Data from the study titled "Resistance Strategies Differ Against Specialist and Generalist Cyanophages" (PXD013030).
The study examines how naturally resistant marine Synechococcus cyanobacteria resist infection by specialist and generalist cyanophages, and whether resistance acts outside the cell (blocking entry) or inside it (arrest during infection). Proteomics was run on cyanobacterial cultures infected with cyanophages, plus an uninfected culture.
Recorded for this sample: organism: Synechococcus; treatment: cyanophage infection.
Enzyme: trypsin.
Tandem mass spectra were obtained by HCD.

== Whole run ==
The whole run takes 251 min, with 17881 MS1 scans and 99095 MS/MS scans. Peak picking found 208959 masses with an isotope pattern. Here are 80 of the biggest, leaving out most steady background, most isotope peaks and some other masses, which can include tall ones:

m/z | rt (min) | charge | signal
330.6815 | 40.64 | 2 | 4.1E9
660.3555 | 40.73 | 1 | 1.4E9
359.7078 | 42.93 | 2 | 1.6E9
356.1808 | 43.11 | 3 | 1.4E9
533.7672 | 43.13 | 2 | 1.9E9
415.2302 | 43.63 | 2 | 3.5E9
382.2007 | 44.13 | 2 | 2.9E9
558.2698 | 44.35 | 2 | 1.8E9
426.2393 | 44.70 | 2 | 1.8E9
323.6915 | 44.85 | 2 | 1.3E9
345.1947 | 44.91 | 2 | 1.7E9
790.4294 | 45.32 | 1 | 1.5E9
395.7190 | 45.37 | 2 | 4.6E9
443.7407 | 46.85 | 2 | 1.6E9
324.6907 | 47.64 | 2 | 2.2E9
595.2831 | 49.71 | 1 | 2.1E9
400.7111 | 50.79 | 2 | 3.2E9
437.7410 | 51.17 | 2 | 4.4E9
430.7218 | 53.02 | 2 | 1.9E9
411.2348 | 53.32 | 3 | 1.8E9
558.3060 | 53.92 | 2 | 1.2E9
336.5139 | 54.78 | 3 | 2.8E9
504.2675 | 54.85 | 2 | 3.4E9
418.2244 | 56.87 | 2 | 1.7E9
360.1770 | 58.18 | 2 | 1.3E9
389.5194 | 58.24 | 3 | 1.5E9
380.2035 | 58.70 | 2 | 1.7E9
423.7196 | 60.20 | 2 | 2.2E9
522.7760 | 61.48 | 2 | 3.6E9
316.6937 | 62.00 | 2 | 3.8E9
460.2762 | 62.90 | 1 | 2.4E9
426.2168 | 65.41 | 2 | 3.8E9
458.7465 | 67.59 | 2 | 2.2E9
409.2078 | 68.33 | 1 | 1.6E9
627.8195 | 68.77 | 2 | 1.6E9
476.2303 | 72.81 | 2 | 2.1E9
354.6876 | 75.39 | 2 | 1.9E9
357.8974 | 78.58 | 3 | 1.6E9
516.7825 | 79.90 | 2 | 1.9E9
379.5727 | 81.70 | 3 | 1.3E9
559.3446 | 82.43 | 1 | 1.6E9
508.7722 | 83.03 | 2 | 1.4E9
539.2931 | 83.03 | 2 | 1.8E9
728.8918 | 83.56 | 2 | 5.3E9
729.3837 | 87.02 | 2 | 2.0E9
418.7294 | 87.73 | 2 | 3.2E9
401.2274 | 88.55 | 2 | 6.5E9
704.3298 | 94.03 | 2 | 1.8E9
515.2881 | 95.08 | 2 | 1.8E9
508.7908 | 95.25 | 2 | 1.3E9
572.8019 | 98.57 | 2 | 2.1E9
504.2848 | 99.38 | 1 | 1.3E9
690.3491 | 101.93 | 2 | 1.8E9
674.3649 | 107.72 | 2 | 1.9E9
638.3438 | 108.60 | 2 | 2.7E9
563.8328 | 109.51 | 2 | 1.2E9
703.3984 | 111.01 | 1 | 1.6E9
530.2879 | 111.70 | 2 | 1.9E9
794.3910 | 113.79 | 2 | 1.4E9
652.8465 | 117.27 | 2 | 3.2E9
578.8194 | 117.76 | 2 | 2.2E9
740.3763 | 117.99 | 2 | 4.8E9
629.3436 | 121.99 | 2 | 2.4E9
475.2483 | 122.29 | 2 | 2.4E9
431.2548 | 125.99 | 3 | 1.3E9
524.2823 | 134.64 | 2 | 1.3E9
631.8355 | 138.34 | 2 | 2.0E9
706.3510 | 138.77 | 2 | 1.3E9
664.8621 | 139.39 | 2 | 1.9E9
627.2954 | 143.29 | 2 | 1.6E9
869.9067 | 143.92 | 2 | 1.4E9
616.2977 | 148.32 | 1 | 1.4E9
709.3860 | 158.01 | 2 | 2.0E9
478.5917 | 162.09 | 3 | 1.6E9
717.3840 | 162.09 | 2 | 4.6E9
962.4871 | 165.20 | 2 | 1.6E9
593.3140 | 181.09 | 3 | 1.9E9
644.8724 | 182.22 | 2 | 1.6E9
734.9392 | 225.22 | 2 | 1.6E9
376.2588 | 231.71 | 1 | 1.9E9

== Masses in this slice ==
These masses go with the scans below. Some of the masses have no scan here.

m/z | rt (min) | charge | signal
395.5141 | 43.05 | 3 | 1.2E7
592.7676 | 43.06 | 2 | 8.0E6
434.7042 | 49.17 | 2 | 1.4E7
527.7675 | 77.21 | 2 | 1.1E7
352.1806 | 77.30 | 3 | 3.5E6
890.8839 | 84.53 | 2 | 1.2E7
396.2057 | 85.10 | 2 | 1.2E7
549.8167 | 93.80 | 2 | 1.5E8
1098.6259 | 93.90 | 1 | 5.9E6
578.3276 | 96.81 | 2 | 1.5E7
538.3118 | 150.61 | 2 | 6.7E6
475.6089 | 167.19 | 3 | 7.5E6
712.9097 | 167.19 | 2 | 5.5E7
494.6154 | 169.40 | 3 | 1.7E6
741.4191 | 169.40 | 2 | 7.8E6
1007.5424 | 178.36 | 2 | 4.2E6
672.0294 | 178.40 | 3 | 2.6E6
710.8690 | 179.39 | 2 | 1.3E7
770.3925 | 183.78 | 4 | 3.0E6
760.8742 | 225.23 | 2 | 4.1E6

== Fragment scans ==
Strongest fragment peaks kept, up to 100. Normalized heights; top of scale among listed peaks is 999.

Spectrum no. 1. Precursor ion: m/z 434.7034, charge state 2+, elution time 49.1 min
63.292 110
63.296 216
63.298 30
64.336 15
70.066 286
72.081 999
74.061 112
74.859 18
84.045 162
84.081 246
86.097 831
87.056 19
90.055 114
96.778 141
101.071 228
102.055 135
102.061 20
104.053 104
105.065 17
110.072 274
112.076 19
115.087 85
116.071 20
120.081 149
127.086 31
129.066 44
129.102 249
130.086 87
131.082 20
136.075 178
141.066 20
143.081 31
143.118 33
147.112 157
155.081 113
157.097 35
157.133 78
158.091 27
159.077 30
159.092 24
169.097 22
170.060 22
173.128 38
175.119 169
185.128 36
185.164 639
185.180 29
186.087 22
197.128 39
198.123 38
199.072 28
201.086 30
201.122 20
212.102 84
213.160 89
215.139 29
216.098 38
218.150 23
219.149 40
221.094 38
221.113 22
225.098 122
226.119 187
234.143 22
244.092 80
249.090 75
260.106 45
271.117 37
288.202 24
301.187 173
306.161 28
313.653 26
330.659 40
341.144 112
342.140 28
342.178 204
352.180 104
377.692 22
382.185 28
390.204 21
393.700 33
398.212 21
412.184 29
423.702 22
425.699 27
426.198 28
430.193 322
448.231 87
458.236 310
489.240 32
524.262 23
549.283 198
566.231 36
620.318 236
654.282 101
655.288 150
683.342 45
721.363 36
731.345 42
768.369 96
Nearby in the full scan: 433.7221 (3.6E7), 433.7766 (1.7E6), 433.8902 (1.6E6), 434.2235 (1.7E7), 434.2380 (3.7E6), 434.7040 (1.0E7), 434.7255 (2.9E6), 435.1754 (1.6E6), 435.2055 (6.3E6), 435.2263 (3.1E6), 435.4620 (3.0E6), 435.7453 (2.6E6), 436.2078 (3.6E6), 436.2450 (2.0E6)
Candidates:
1) M[+15.9949]TATC[+57.0215]LR (confidence 90%)
Peak assignments: y(1) at 175.119, y(2) at 288.202, y(3) at 448.231, y(4) at 549.283, y(5) at 620.318, y(6) at 721.363, b(2) at 249.090, y(1)-NH3 at 158.091, y(6)-H2O++ at 352.180, a(2) at 221.094, precursor-H2O++ at 425.699, imm T at 74.061, imm L/I at 86.097, imm M at 104.053, precursor-H2O++ iso1 at 426.198

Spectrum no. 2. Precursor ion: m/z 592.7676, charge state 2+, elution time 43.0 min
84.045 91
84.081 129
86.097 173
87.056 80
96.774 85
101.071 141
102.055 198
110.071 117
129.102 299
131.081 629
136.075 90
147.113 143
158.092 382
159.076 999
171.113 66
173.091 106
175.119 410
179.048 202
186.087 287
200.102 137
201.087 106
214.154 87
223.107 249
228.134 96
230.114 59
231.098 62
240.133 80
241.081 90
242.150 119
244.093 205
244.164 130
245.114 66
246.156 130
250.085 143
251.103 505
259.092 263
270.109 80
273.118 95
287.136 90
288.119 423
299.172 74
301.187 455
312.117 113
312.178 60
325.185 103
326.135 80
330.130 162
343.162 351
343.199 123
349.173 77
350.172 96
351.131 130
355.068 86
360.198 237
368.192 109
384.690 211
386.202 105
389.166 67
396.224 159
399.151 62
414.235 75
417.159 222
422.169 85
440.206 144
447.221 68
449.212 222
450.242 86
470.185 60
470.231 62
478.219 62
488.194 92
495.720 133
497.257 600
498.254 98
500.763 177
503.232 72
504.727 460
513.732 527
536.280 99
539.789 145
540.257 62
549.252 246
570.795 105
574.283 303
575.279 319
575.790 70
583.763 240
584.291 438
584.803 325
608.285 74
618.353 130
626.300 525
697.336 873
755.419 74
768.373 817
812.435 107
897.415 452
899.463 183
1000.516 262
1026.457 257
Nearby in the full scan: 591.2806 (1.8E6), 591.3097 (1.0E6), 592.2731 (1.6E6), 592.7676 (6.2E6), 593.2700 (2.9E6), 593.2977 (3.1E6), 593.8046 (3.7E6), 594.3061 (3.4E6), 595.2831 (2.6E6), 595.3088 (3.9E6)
Candidates:
1) SAEEAAEHNAR (confidence 99%)
Peak assignments: y(1) at 175.119, y(2) at 246.156, y(3) at 360.198, y(4) at 497.257, y(5) at 626.300, y(6) at 697.336, y(6)++ at 349.173, y(7) at 768.373, y(7)++ at 384.690, y(8) at 897.415, y(8)++ at 449.212, y(9) at 1026.457, y(9)++ at 513.732, y(10)++ at 549.252, b(2) at 159.076, b(3) at 288.119, b(4) at 417.159, b(5) at 488.194, y(1)-NH3 at 158.092, y(5)-H2O at 608.285, y(8)-H2O++ at 440.206, y(9)-H2O++ at 504.727, b(3)-H2O at 270.109, b(4)-H2O at 399.151, a(2) at 131.081, a(4) at 389.166, precursor-H2O++ at 583.763, AE-CO internal at 173.091, NA internal at 186.087, AE internal at 201.087, EE-CO internal at 231.098, EE-H2O internal at 241.081, EE internal at 259.092, AEE-H2O internal at 312.117, AEE internal at 330.130, imm E-H2O at 84.045, imm N at 87.056, imm E at 102.055, imm H at 110.071

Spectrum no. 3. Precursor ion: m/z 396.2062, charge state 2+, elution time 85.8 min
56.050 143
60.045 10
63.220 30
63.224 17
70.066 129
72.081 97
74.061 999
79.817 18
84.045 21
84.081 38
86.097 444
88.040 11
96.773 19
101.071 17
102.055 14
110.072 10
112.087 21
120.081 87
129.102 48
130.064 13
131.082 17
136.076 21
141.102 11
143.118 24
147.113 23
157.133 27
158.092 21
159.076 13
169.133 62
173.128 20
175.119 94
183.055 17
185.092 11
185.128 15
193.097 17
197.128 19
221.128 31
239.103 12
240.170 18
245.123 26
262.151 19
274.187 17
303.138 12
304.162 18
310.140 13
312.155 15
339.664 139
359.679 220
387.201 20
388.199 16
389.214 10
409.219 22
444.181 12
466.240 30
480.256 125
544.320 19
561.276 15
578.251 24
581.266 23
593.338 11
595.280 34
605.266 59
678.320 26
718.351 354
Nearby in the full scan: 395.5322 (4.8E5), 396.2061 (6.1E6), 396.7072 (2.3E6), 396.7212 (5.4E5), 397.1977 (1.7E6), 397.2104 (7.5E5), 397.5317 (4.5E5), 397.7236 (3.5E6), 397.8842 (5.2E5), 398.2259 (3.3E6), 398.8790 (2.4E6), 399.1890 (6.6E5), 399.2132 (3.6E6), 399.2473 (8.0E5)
Candidates:
1) IPDGFSR (confidence 90%)
Peak assignments: y(1) at 175.119, y(2) at 262.151, y(3) at 409.219, y(4) at 466.240, y(5) at 581.266, y(6) at 678.320, y(6)++ at 339.664, y(1)-NH3 at 158.092, y(2)-NH3 at 245.123, precursor-H2O++ at 387.201, imm S at 60.045, imm P at 70.066, imm L/I at 86.097, imm D at 88.040, imm R-NH3 at 112.087, imm F at 120.081

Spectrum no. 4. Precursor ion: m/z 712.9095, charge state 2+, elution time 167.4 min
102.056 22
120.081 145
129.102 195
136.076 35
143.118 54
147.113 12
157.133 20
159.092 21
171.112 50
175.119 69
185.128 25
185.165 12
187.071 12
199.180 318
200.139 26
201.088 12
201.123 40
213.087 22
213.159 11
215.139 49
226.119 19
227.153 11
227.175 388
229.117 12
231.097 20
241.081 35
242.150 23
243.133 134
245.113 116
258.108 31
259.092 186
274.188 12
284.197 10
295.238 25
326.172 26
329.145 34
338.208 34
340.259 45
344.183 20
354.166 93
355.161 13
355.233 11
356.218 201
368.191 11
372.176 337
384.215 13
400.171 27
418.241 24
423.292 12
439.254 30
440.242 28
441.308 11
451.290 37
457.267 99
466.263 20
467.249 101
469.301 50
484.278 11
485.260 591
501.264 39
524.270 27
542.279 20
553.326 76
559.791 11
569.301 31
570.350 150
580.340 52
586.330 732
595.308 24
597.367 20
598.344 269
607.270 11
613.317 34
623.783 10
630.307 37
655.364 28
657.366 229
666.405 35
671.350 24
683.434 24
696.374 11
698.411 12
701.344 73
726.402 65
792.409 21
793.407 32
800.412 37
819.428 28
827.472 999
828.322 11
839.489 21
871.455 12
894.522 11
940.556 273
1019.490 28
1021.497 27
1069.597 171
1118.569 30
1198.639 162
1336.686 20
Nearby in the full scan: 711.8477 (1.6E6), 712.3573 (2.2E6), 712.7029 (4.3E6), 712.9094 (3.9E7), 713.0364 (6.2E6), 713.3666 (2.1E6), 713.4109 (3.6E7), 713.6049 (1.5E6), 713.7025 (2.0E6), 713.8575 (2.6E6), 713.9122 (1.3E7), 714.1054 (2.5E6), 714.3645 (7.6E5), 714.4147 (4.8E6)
Candidates:
1) LLEEILGAPAGSVR (confidence 99%)
Peak assignments: y(1) at 175.119, y(2) at 274.188, y(4) at 418.241, y(6) at 586.330, y(7) at 657.366, y(9) at 827.472, y(10) at 940.556, y(11) at 1069.597, y(12) at 1198.639, b(2) at 227.175, b(3) at 356.218, b(4) at 485.260, b(5) at 598.344, b(8) at 839.489, y(6)-NH3 at 569.301, y(8)-H2O at 696.374, b(3)-H2O at 338.208, b(4)-H2O at 467.249, a(2) at 199.180, a(4) at 457.267, a(5) at 570.350, LG-CO internal at 143.118, LG internal at 171.112, LE-CO internal at 215.139, GAP internal at 226.119, EE-CO internal at 231.097, EE-H2O internal at 241.081, LGA internal at 242.150, LE internal at 243.133, EE internal at 259.092, ILG internal at 284.197, LEE-H2O internal at 354.166, ILGA internal at 355.233, LEE internal at 372.176, imm E at 102.056

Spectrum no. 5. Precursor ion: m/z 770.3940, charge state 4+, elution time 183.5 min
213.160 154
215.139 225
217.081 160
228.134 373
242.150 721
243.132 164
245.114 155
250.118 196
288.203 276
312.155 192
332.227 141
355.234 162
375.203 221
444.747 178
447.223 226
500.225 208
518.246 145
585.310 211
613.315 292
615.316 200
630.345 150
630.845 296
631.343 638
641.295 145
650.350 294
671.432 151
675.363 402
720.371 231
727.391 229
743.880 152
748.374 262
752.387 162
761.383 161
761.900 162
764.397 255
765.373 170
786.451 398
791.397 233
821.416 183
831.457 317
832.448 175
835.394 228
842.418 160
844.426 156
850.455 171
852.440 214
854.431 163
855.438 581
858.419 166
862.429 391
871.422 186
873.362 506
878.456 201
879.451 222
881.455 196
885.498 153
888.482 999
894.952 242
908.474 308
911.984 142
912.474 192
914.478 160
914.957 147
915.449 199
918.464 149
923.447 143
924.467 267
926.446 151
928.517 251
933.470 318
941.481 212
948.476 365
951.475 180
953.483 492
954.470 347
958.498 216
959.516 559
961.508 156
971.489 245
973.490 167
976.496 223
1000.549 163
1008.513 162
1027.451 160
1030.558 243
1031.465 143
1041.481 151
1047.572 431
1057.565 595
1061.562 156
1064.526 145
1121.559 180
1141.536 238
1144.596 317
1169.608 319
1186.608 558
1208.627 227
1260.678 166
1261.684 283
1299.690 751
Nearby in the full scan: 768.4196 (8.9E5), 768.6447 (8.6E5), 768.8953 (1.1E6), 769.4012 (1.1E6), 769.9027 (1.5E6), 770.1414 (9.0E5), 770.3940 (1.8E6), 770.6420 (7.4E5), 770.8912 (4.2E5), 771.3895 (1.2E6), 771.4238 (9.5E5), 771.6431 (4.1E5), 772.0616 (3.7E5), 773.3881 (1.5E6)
Candidates: no confident match

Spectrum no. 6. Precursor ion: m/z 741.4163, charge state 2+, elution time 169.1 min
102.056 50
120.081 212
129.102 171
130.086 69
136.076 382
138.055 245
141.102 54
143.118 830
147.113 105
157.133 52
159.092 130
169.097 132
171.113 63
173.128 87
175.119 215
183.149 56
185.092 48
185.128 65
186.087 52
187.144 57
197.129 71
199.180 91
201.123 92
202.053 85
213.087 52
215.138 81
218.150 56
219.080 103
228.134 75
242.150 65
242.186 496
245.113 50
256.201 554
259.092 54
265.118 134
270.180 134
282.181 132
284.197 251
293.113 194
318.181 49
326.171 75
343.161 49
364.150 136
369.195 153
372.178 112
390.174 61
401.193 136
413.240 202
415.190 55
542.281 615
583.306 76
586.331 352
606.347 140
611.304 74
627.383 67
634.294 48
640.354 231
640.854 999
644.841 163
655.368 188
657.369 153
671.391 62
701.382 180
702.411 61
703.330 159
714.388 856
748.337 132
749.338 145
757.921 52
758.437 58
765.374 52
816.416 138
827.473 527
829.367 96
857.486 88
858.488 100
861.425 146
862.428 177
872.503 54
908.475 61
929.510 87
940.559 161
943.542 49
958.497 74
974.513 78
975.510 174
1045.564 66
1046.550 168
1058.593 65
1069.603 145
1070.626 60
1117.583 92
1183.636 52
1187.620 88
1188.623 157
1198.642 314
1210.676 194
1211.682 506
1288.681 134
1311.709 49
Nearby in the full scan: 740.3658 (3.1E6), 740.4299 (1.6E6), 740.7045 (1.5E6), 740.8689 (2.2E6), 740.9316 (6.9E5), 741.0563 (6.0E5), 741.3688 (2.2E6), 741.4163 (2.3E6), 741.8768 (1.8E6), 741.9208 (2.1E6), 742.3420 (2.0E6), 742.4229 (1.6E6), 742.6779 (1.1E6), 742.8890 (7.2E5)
Compared with scan 4, this peptide measures about 57.01 Da heavier. Shared peaks include that scan's y(1), y(6), y(7), y(9), y(10), y(11) and y(12). Shifted by that mass: that scan's b(2) to 284.197, b(3) to 413.240, b(4) to 542.281, b(5) to 655.368.
Candidates:
1) [+57.0215]-LLEEILGAPAGSVR (confidence 90%)
Peak assignments: y(1) at 175.119, y(6) at 586.331, y(7) at 657.369, y(8) at 714.388, y(9) at 827.473, y(10) at 940.559, y(11) at 1069.603, y(12) at 1198.642, b(1) at 171.113, b(2) at 284.197, b(3) at 413.240, b(4) at 542.281, b(5) at 655.368, a(1) at 143.118, a(2) at 256.201, LGA internal at 242.150, LEE internal at 372.178, imm E at 102.056

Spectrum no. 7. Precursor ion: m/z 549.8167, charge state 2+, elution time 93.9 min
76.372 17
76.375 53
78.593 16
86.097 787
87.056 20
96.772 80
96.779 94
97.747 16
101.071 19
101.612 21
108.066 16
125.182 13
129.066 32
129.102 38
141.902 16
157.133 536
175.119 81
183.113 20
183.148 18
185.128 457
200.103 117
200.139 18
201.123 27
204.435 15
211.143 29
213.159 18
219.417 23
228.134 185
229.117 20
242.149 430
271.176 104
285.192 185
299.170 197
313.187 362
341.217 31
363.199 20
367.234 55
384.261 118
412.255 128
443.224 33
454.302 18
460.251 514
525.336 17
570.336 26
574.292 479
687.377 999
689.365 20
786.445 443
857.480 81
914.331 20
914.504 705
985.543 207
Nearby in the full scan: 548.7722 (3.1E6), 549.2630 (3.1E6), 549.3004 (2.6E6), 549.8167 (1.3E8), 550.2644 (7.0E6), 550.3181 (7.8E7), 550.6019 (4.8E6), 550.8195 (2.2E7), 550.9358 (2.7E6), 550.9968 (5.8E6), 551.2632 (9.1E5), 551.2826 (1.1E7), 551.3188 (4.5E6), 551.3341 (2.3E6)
Candidates:
1) LAGAVLNPSTR (confidence 99%)
Peak assignments: y(1) at 175.119, y(3) at 363.199, y(4) at 460.251, y(5) at 574.292, y(6) at 687.377, y(7) at 786.445, y(8) at 857.480, y(9) at 914.504, y(10) at 985.543, b(2) at 185.128, b(3) at 242.149, b(4) at 313.187, b(5) at 412.255, b(6) at 525.336, y(4)-NH3 at 443.224, a(2) at 157.133, a(4) at 285.192, a(5) at 384.261, AG-CO internal at 101.071, AG internal at 129.066, AGA internal at 200.103, LN-CO internal at 200.139, VL internal at 213.159, LN internal at 228.134, AGAV internal at 299.170, GAVL internal at 341.217, imm L/I at 86.097, imm N at 87.056

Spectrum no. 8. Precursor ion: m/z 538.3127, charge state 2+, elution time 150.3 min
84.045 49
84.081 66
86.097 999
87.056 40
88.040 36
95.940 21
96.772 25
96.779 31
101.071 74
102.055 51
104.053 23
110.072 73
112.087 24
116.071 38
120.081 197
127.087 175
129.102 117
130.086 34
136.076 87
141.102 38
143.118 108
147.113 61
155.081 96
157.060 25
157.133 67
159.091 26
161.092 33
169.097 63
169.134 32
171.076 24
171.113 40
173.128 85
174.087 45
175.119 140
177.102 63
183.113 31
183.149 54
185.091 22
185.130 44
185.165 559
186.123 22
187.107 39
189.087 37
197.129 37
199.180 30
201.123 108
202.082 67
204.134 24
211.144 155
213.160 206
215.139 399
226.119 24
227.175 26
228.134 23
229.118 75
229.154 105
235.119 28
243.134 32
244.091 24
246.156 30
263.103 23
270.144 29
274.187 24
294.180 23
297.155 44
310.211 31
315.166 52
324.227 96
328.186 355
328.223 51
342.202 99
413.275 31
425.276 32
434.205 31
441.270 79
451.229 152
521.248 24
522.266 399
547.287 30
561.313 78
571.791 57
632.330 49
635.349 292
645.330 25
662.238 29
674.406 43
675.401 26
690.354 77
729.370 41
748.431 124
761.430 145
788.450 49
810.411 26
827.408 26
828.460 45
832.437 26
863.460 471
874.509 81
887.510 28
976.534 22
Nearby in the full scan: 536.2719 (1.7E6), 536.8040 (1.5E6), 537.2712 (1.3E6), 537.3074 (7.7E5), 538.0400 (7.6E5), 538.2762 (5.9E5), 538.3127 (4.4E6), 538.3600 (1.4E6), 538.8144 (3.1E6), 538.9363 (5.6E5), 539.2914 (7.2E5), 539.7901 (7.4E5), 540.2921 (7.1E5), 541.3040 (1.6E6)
Candidates:
1) VIDLLAP[+15.9949]YR (confidence 75%)
Peak assignments: y(1) at 175.119, y(3) at 451.229, y(4) at 522.266, y(5) at 635.349, y(6) at 748.431, y(7) at 863.460, b(2) at 213.160, b(3) at 328.186, b(4) at 441.270, y(3)-NH3 at 434.205, a(2) at 185.165, a(4) at 413.275, LA-CO internal at 157.133, AP[+15.9949] internal at 185.091, LA internal at 185.130, LL-CO internal at 199.180, ID-CO internal at 201.123, LL internal at 227.175, ID internal at 229.118, IDL internal at 342.202, imm L/I at 86.097, imm D at 88.040, imm R-NH3 at 112.087, imm Y at 136.076

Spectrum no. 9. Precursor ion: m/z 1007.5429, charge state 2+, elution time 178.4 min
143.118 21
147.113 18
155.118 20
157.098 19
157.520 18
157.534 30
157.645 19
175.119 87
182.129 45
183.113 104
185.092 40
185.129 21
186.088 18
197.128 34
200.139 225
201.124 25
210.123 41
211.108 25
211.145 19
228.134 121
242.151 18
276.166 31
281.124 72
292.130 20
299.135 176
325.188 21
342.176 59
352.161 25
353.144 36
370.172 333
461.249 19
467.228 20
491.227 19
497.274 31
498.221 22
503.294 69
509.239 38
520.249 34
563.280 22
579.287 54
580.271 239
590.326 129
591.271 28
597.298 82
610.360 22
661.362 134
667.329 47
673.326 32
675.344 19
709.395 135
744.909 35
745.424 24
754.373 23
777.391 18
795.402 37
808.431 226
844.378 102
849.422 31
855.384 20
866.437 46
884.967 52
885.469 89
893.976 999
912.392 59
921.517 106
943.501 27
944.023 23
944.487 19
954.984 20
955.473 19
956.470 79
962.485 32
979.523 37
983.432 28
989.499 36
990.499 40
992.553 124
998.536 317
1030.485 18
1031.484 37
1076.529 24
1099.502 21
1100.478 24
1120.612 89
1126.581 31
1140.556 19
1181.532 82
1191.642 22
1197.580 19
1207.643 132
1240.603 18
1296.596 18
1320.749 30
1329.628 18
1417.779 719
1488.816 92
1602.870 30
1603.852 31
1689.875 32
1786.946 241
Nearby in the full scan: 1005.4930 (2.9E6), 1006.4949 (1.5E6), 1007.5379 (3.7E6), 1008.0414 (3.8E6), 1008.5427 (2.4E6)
Candidates:
1) QVPSNAPLSQAIFASGGITR (confidence 99%)
Peak assignments: y(1) at 175.119, y(2) at 276.166, y(5) at 503.294, y(6) at 590.326, y(7) at 661.362, y(8) at 808.431, y(9) at 921.517, y(10) at 992.553, y(11) at 1120.612, y(12) at 1207.643, y(14) at 1417.779, y(14)++ at 709.395, y(15) at 1488.816, y(15)++ at 744.909, y(16) at 1602.870, y(18) at 1786.946, y(18)++ at 893.976, y(19)++ at 943.501, b(2) at 228.134, b(3) at 325.188, b(6) at 597.298, y(18)-H2O++ at 884.967, y(18)-NH3++ at 885.469, b(2)-H2O at 210.123, b(2)-NH3 at 211.108, b(5)-NH3 at 509.239, b(6)-H2O at 579.287, b(6)-NH3 at 580.271, b(11)-NH3 at 1076.529, a(2) at 200.139, precursor-H2O++ at 998.536, PS-CO internal at 157.098, LS-H2O internal at 183.113, PS internal at 185.092, AI internal at 185.129, NA internal at 186.088, VP internal at 197.128, LS internal at 201.124, PL internal at 211.145, PSN-H2O internal at 281.124, PSN internal at 299.135, PSNA internal at 370.172, PSNAP internal at 467.228, PLSQA internal at 497.274, PLSQAI internal at 610.360

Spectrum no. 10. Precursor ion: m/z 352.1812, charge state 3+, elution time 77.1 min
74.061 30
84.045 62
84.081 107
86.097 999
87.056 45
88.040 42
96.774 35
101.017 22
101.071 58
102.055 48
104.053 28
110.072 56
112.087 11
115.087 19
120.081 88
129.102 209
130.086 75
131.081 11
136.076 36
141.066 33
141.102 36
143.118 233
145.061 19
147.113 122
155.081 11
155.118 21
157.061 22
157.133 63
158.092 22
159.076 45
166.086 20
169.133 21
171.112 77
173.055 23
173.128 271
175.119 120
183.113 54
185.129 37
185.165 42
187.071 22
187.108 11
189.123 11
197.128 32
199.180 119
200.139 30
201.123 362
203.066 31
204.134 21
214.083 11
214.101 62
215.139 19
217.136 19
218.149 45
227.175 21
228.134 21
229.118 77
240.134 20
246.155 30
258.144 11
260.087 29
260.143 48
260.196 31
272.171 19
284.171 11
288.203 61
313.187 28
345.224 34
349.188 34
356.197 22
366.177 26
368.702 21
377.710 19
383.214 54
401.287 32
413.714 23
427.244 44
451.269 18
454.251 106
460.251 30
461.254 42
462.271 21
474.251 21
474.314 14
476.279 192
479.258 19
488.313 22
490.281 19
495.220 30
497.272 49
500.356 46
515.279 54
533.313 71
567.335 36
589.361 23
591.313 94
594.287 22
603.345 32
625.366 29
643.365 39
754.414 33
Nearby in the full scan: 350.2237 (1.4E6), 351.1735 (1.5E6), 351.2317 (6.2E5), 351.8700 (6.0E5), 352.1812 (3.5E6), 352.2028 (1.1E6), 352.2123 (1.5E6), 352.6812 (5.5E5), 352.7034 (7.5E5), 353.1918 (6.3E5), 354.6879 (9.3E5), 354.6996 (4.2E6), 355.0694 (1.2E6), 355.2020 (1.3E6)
Candidates:
1) DLDGSIAHAR (confidence 90%)
Peak assignments: y(1) at 175.119, y(2) at 246.155, y(3) at 383.214, y(4) at 454.251, y(5) at 567.335, y(5)++ at 284.171, y(7)++ at 356.197, y(8)++ at 413.714, b(2) at 229.118, y(1)-NH3 at 158.092, a(1) at 88.040, a(2) at 201.123, GSI-H2O internal at 240.134, GSI internal at 258.144, DGS internal at 260.087, imm L/I at 86.097, imm H at 110.072, imm R-NH3 at 112.087

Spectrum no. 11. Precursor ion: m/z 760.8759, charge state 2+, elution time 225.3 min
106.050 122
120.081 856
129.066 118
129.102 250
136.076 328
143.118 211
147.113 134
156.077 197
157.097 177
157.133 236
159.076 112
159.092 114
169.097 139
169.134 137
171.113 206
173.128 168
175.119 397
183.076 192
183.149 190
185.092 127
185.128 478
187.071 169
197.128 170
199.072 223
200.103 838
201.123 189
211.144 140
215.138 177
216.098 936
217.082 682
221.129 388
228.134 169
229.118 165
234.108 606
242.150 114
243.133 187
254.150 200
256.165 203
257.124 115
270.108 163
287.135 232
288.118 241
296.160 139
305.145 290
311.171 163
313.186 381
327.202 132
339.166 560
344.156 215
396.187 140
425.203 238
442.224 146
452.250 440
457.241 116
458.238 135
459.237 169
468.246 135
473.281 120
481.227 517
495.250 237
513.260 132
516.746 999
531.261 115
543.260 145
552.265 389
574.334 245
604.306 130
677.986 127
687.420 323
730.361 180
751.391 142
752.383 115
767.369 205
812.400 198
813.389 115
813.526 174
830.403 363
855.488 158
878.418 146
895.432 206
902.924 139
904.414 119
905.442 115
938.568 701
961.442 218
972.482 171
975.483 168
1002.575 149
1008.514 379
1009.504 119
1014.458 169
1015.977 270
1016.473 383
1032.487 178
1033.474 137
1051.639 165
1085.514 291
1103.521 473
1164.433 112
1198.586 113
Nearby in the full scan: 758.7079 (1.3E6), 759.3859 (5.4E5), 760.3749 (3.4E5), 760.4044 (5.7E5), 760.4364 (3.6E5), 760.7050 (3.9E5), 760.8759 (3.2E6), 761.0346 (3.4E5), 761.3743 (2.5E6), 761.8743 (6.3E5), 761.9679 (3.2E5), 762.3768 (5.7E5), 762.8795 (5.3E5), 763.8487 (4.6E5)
Candidates:
1) QALEMGSLMAALAQS (confidence 99%)
Peak assignments: y(1) at 106.050, y(2) at 234.108, y(3) at 305.145, b(2) at 200.103, b(3) at 313.186, b(4) at 442.224, b(8) at 830.403, b(9) at 961.442, b(10) at 1032.487, b(11) at 1103.521, y(2)-H2O at 216.098, y(2)-NH3 at 217.082, y(3)-H2O at 287.135, y(3)-NH3 at 288.118, b(2)-NH3 at 183.076, b(3)-NH3 at 296.160, b(4)-NH3 at 425.203, b(8)-H2O at 812.400, b(8)-NH3 at 813.389, b(11)-H2O at 1085.514, b(12)-H2O at 1198.586, AAL internal at 256.165, AALA internal at 327.202

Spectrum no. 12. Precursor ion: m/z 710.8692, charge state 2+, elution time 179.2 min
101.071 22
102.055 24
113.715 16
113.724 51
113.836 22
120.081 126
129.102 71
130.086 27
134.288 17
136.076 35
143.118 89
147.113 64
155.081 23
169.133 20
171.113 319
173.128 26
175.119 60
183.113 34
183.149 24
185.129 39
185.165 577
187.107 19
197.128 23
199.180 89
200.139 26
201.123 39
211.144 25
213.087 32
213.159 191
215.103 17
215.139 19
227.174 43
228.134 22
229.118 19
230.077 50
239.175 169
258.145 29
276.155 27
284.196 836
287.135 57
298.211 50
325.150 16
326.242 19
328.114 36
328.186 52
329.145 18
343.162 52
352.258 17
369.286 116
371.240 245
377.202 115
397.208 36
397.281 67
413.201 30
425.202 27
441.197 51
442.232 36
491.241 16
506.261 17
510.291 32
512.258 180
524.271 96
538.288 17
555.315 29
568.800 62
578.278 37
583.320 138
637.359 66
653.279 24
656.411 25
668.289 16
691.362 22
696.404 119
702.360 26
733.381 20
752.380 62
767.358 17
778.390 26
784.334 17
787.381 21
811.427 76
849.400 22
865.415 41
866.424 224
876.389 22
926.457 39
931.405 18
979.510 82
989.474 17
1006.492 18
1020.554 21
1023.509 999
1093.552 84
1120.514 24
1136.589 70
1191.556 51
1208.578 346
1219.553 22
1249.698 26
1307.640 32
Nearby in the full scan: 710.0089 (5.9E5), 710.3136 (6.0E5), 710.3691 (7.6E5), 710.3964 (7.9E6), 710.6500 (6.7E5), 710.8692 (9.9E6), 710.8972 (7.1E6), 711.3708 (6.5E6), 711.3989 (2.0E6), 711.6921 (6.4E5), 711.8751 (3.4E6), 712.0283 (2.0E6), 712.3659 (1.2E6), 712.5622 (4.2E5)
Candidates:
1) LVDNLNDLFTEK (confidence 99%)
Peak assignments: y(1) at 147.113, y(2) at 276.155, y(3) at 377.202, y(4) at 524.271, y(5) at 637.359, y(6) at 752.380, y(7) at 866.424, y(8) at 979.510, y(9) at 1093.552, y(10) at 1208.578, y(11) at 1307.640, b(2) at 213.159, b(3) at 328.186, b(4) at 442.232, b(5) at 555.315, y(1)-H2O at 129.102, y(1)-NH3 at 130.086, y(2)-H2O at 258.145, y(4)-H2O at 506.261, y(7)-NH3 at 849.400, y(10)-NH3 at 1191.556, b(4)-NH3 at 425.202, b(5)-NH3 at 538.288, b(7)-NH3 at 767.358, a(2) at 185.165, precursor-NH3++ at 702.360, VDN internal at 329.145, DNL internal at 343.162, imm E at 102.055, imm F at 120.081
Probable second peptide in the scan: VALLPDDLPDPVR/2 at m/z 710.40, with b(2) at 171.113, y(1) at 175.119, b(3) at 284.196, y(3) at 371.240, b(4) at 397.281, y(5) at 583.320, y(6) at 696.404, y(7) at 811.427, y(8) at 926.457, y(9) at 1023.509, y(10) at 1136.589

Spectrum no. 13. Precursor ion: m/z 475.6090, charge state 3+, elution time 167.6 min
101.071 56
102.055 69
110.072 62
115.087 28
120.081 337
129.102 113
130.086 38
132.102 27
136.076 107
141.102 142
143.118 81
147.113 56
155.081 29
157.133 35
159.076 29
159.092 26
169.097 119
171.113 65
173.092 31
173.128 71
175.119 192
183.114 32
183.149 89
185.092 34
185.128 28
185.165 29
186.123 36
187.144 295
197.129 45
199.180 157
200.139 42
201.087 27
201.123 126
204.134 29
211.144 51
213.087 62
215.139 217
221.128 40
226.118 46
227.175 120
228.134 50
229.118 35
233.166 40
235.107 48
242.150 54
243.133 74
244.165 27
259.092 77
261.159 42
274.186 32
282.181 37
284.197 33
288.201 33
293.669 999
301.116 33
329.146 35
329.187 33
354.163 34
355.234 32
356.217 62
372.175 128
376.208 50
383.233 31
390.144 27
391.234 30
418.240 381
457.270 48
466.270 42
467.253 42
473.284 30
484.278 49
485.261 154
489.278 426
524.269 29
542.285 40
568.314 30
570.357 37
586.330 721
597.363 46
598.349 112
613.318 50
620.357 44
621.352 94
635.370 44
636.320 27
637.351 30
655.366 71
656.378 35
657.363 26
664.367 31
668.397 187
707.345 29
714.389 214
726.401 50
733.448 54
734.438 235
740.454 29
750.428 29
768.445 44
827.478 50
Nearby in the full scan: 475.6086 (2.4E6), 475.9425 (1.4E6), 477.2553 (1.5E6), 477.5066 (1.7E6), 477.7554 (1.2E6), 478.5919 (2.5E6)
The same neutral mass as scan 4, in a different charge state and at about the same time. The peaks in common include scan 4's b(4), b(5), y(1), y(2), y(4), y(6), y(7) and y(9).
Candidates:
1) LLEEILGAPAGSVR (confidence 99%)
Peak assignments: y(1) at 175.119, y(2) at 274.186, y(4) at 418.240, y(5) at 489.278, y(6) at 586.330, y(6)++ at 293.669, y(7) at 657.363, y(7)++ at 329.187, y(8) at 714.389, y(9) at 827.478, b(2) at 227.175, b(3) at 356.217, b(4) at 485.261, b(5) at 598.349, b(7) at 768.445, y(6)-H2O at 568.314, b(4)-H2O at 467.253, a(2) at 199.180, a(7) at 740.454, AP-CO internal at 141.102, LG-CO internal at 143.118, AP internal at 169.097, LG internal at 171.113, LE-CO internal at 215.139, GAP internal at 226.118, LGA internal at 242.150, LE internal at 243.133, EE internal at 259.092, ILG internal at 284.197, LEE-H2O internal at 354.163, ILGA internal at 355.234, LEE internal at 372.175, imm E at 102.055

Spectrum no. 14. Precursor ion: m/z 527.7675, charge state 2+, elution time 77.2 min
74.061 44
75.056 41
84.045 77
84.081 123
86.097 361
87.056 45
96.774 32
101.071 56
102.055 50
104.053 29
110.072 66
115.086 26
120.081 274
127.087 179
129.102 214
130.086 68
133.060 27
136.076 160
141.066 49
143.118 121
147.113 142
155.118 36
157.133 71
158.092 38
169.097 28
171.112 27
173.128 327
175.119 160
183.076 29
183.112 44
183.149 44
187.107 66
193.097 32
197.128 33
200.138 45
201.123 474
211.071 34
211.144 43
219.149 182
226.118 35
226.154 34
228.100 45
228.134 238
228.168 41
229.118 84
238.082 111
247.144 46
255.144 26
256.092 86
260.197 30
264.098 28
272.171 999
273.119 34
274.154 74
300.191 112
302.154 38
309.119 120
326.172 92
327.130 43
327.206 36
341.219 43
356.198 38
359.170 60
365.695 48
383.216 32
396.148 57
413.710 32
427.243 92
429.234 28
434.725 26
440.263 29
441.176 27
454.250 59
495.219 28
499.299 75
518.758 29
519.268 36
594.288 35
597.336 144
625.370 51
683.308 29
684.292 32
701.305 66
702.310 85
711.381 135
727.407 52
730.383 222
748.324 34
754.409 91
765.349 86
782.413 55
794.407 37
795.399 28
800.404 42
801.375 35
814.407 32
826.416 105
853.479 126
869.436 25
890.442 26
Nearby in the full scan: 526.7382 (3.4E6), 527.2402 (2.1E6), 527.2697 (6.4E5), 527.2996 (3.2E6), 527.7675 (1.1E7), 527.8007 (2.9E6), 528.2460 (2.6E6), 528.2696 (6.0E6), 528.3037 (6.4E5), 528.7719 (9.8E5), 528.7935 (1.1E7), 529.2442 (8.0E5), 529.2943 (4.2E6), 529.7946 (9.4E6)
Candidates:
1) DLDGSIAHAR (confidence 45%)
Peak assignments: y(1) at 175.119, y(3) at 383.216, y(4) at 454.250, y(7) at 711.381, y(7)++ at 356.198, y(8) at 826.416, y(8)++ at 413.710, b(2) at 229.118, y(1)-NH3 at 158.092, a(2) at 201.123, precursor-H2O++ at 518.758, imm L/I at 86.097, imm H at 110.072

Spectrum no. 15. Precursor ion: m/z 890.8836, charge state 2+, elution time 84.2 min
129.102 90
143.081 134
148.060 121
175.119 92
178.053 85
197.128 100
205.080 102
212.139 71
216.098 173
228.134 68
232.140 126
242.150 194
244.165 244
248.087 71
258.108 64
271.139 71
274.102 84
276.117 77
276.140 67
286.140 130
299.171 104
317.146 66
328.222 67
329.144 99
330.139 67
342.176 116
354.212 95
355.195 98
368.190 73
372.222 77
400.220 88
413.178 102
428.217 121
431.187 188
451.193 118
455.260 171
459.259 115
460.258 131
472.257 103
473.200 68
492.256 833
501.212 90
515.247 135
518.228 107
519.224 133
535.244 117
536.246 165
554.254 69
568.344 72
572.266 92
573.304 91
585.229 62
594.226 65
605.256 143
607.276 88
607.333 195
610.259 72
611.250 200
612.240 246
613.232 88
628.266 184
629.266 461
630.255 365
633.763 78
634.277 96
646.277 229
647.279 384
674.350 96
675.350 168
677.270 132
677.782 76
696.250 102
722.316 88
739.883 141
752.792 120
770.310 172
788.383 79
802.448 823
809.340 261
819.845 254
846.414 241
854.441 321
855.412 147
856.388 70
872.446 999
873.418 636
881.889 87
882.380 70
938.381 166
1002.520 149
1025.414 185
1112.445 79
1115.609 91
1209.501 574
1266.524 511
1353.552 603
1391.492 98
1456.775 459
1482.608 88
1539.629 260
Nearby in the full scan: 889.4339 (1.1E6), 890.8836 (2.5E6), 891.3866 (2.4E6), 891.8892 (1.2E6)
Candidates:
1) AAVGESGPSSESDDPYGR (confidence 99%)
Peak assignments: y(1) at 175.119, y(2) at 232.140, y(4) at 492.256, y(6) at 722.316, y(7) at 809.340, y(8) at 938.381, y(9) at 1025.414, y(10) at 1112.445, y(11) at 1209.501, y(11)++ at 605.256, y(12) at 1266.524, y(12)++ at 633.763, y(13) at 1353.552, y(14) at 1482.608, y(15) at 1539.629, y(15)++ at 770.310, y(16)++ at 819.845, b(2) at 143.081, b(3) at 242.150, b(4) at 299.171, b(5) at 428.217, b(6) at 515.247, b(7) at 572.266, b(7)-H2O at 554.254, a(5) at 400.220, AVG internal at 228.134, GES internal at 274.102, VGE internal at 286.140, SGPS internal at 329.144

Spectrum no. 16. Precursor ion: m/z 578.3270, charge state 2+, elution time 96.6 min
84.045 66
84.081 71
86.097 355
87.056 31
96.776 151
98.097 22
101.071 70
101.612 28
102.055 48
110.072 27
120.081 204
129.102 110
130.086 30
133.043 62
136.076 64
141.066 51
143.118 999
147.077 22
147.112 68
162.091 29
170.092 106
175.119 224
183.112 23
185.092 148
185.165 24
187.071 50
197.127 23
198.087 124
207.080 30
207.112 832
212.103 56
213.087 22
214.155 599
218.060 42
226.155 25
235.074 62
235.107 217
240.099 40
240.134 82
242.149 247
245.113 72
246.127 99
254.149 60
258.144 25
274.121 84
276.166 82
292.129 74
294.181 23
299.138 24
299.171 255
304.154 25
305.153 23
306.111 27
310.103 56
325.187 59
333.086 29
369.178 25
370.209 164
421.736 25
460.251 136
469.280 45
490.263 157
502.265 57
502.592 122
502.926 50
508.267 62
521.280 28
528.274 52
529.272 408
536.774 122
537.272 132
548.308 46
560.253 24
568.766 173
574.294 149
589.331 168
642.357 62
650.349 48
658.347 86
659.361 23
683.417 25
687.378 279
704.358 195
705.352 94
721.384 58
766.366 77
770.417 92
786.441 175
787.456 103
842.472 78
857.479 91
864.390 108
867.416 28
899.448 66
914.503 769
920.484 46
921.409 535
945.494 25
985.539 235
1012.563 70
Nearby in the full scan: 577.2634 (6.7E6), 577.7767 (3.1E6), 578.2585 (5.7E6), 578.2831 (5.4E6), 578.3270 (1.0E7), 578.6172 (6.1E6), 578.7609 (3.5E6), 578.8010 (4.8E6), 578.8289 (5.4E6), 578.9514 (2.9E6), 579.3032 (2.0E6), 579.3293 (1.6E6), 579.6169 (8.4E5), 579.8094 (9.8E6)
Compared with scan 7, this peptide measures about 57.02 Da heavier. Recurring here: scan 7's y(1), y(4), y(5), y(6), y(7), y(8), y(9) and y(10). Moved by the same mass: that scan's b(2) to 242.149, b(3) to 299.171, b(4) to 370.209, b(5) to 469.280.
Candidates:
1) [+57.0215]-LAGAVLNPSTR (confidence 85%)
Peak assignments: y(1) at 175.119, y(2) at 276.166, y(4) at 460.251, y(5) at 574.294, y(6) at 687.378, y(7) at 786.441, y(8) at 857.479, y(9) at 914.503, y(10) at 985.539, b(2) at 242.149, b(3) at 299.171, b(4) at 370.209, b(5) at 469.280, a(1) at 143.118, a(2) at 214.155, LNP internal at 325.187, imm L/I at 86.097, imm N at 87.056

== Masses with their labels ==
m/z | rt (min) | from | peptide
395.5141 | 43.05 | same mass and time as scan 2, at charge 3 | SAEEAAEHNAR
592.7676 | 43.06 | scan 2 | SAEEAAEHNAR
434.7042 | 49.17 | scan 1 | M[+15.9949]TATC[+57.0215]LR
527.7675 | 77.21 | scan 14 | DLDGSIAHAR (only a guess)
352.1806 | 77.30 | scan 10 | DLDGSIAHAR
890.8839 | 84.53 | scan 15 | AAVGESGPSSESDDPYGR
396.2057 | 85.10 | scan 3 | IPDGFSR
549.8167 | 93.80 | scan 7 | LAGAVLNPSTR
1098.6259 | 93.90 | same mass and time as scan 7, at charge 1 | LAGAVLNPSTR
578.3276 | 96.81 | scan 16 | [+57.0215]-LAGAVLNPSTR
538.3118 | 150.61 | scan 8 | VIDLLAP[+15.9949]YR (uncertain)
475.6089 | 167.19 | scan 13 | LLEEILGAPAGSVR
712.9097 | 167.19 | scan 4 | LLEEILGAPAGSVR
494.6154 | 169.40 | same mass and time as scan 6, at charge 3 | [+57.0215]-LLEEILGAPAGSVR
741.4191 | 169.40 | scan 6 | [+57.0215]-LLEEILGAPAGSVR
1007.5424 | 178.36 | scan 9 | QVPSNAPLSQAIFASGGITR
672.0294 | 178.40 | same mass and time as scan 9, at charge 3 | QVPSNAPLSQAIFASGGITR
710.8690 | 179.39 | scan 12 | LVDNLNDLFTEK
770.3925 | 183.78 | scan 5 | no label
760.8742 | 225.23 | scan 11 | QALEMGSLMAALAQS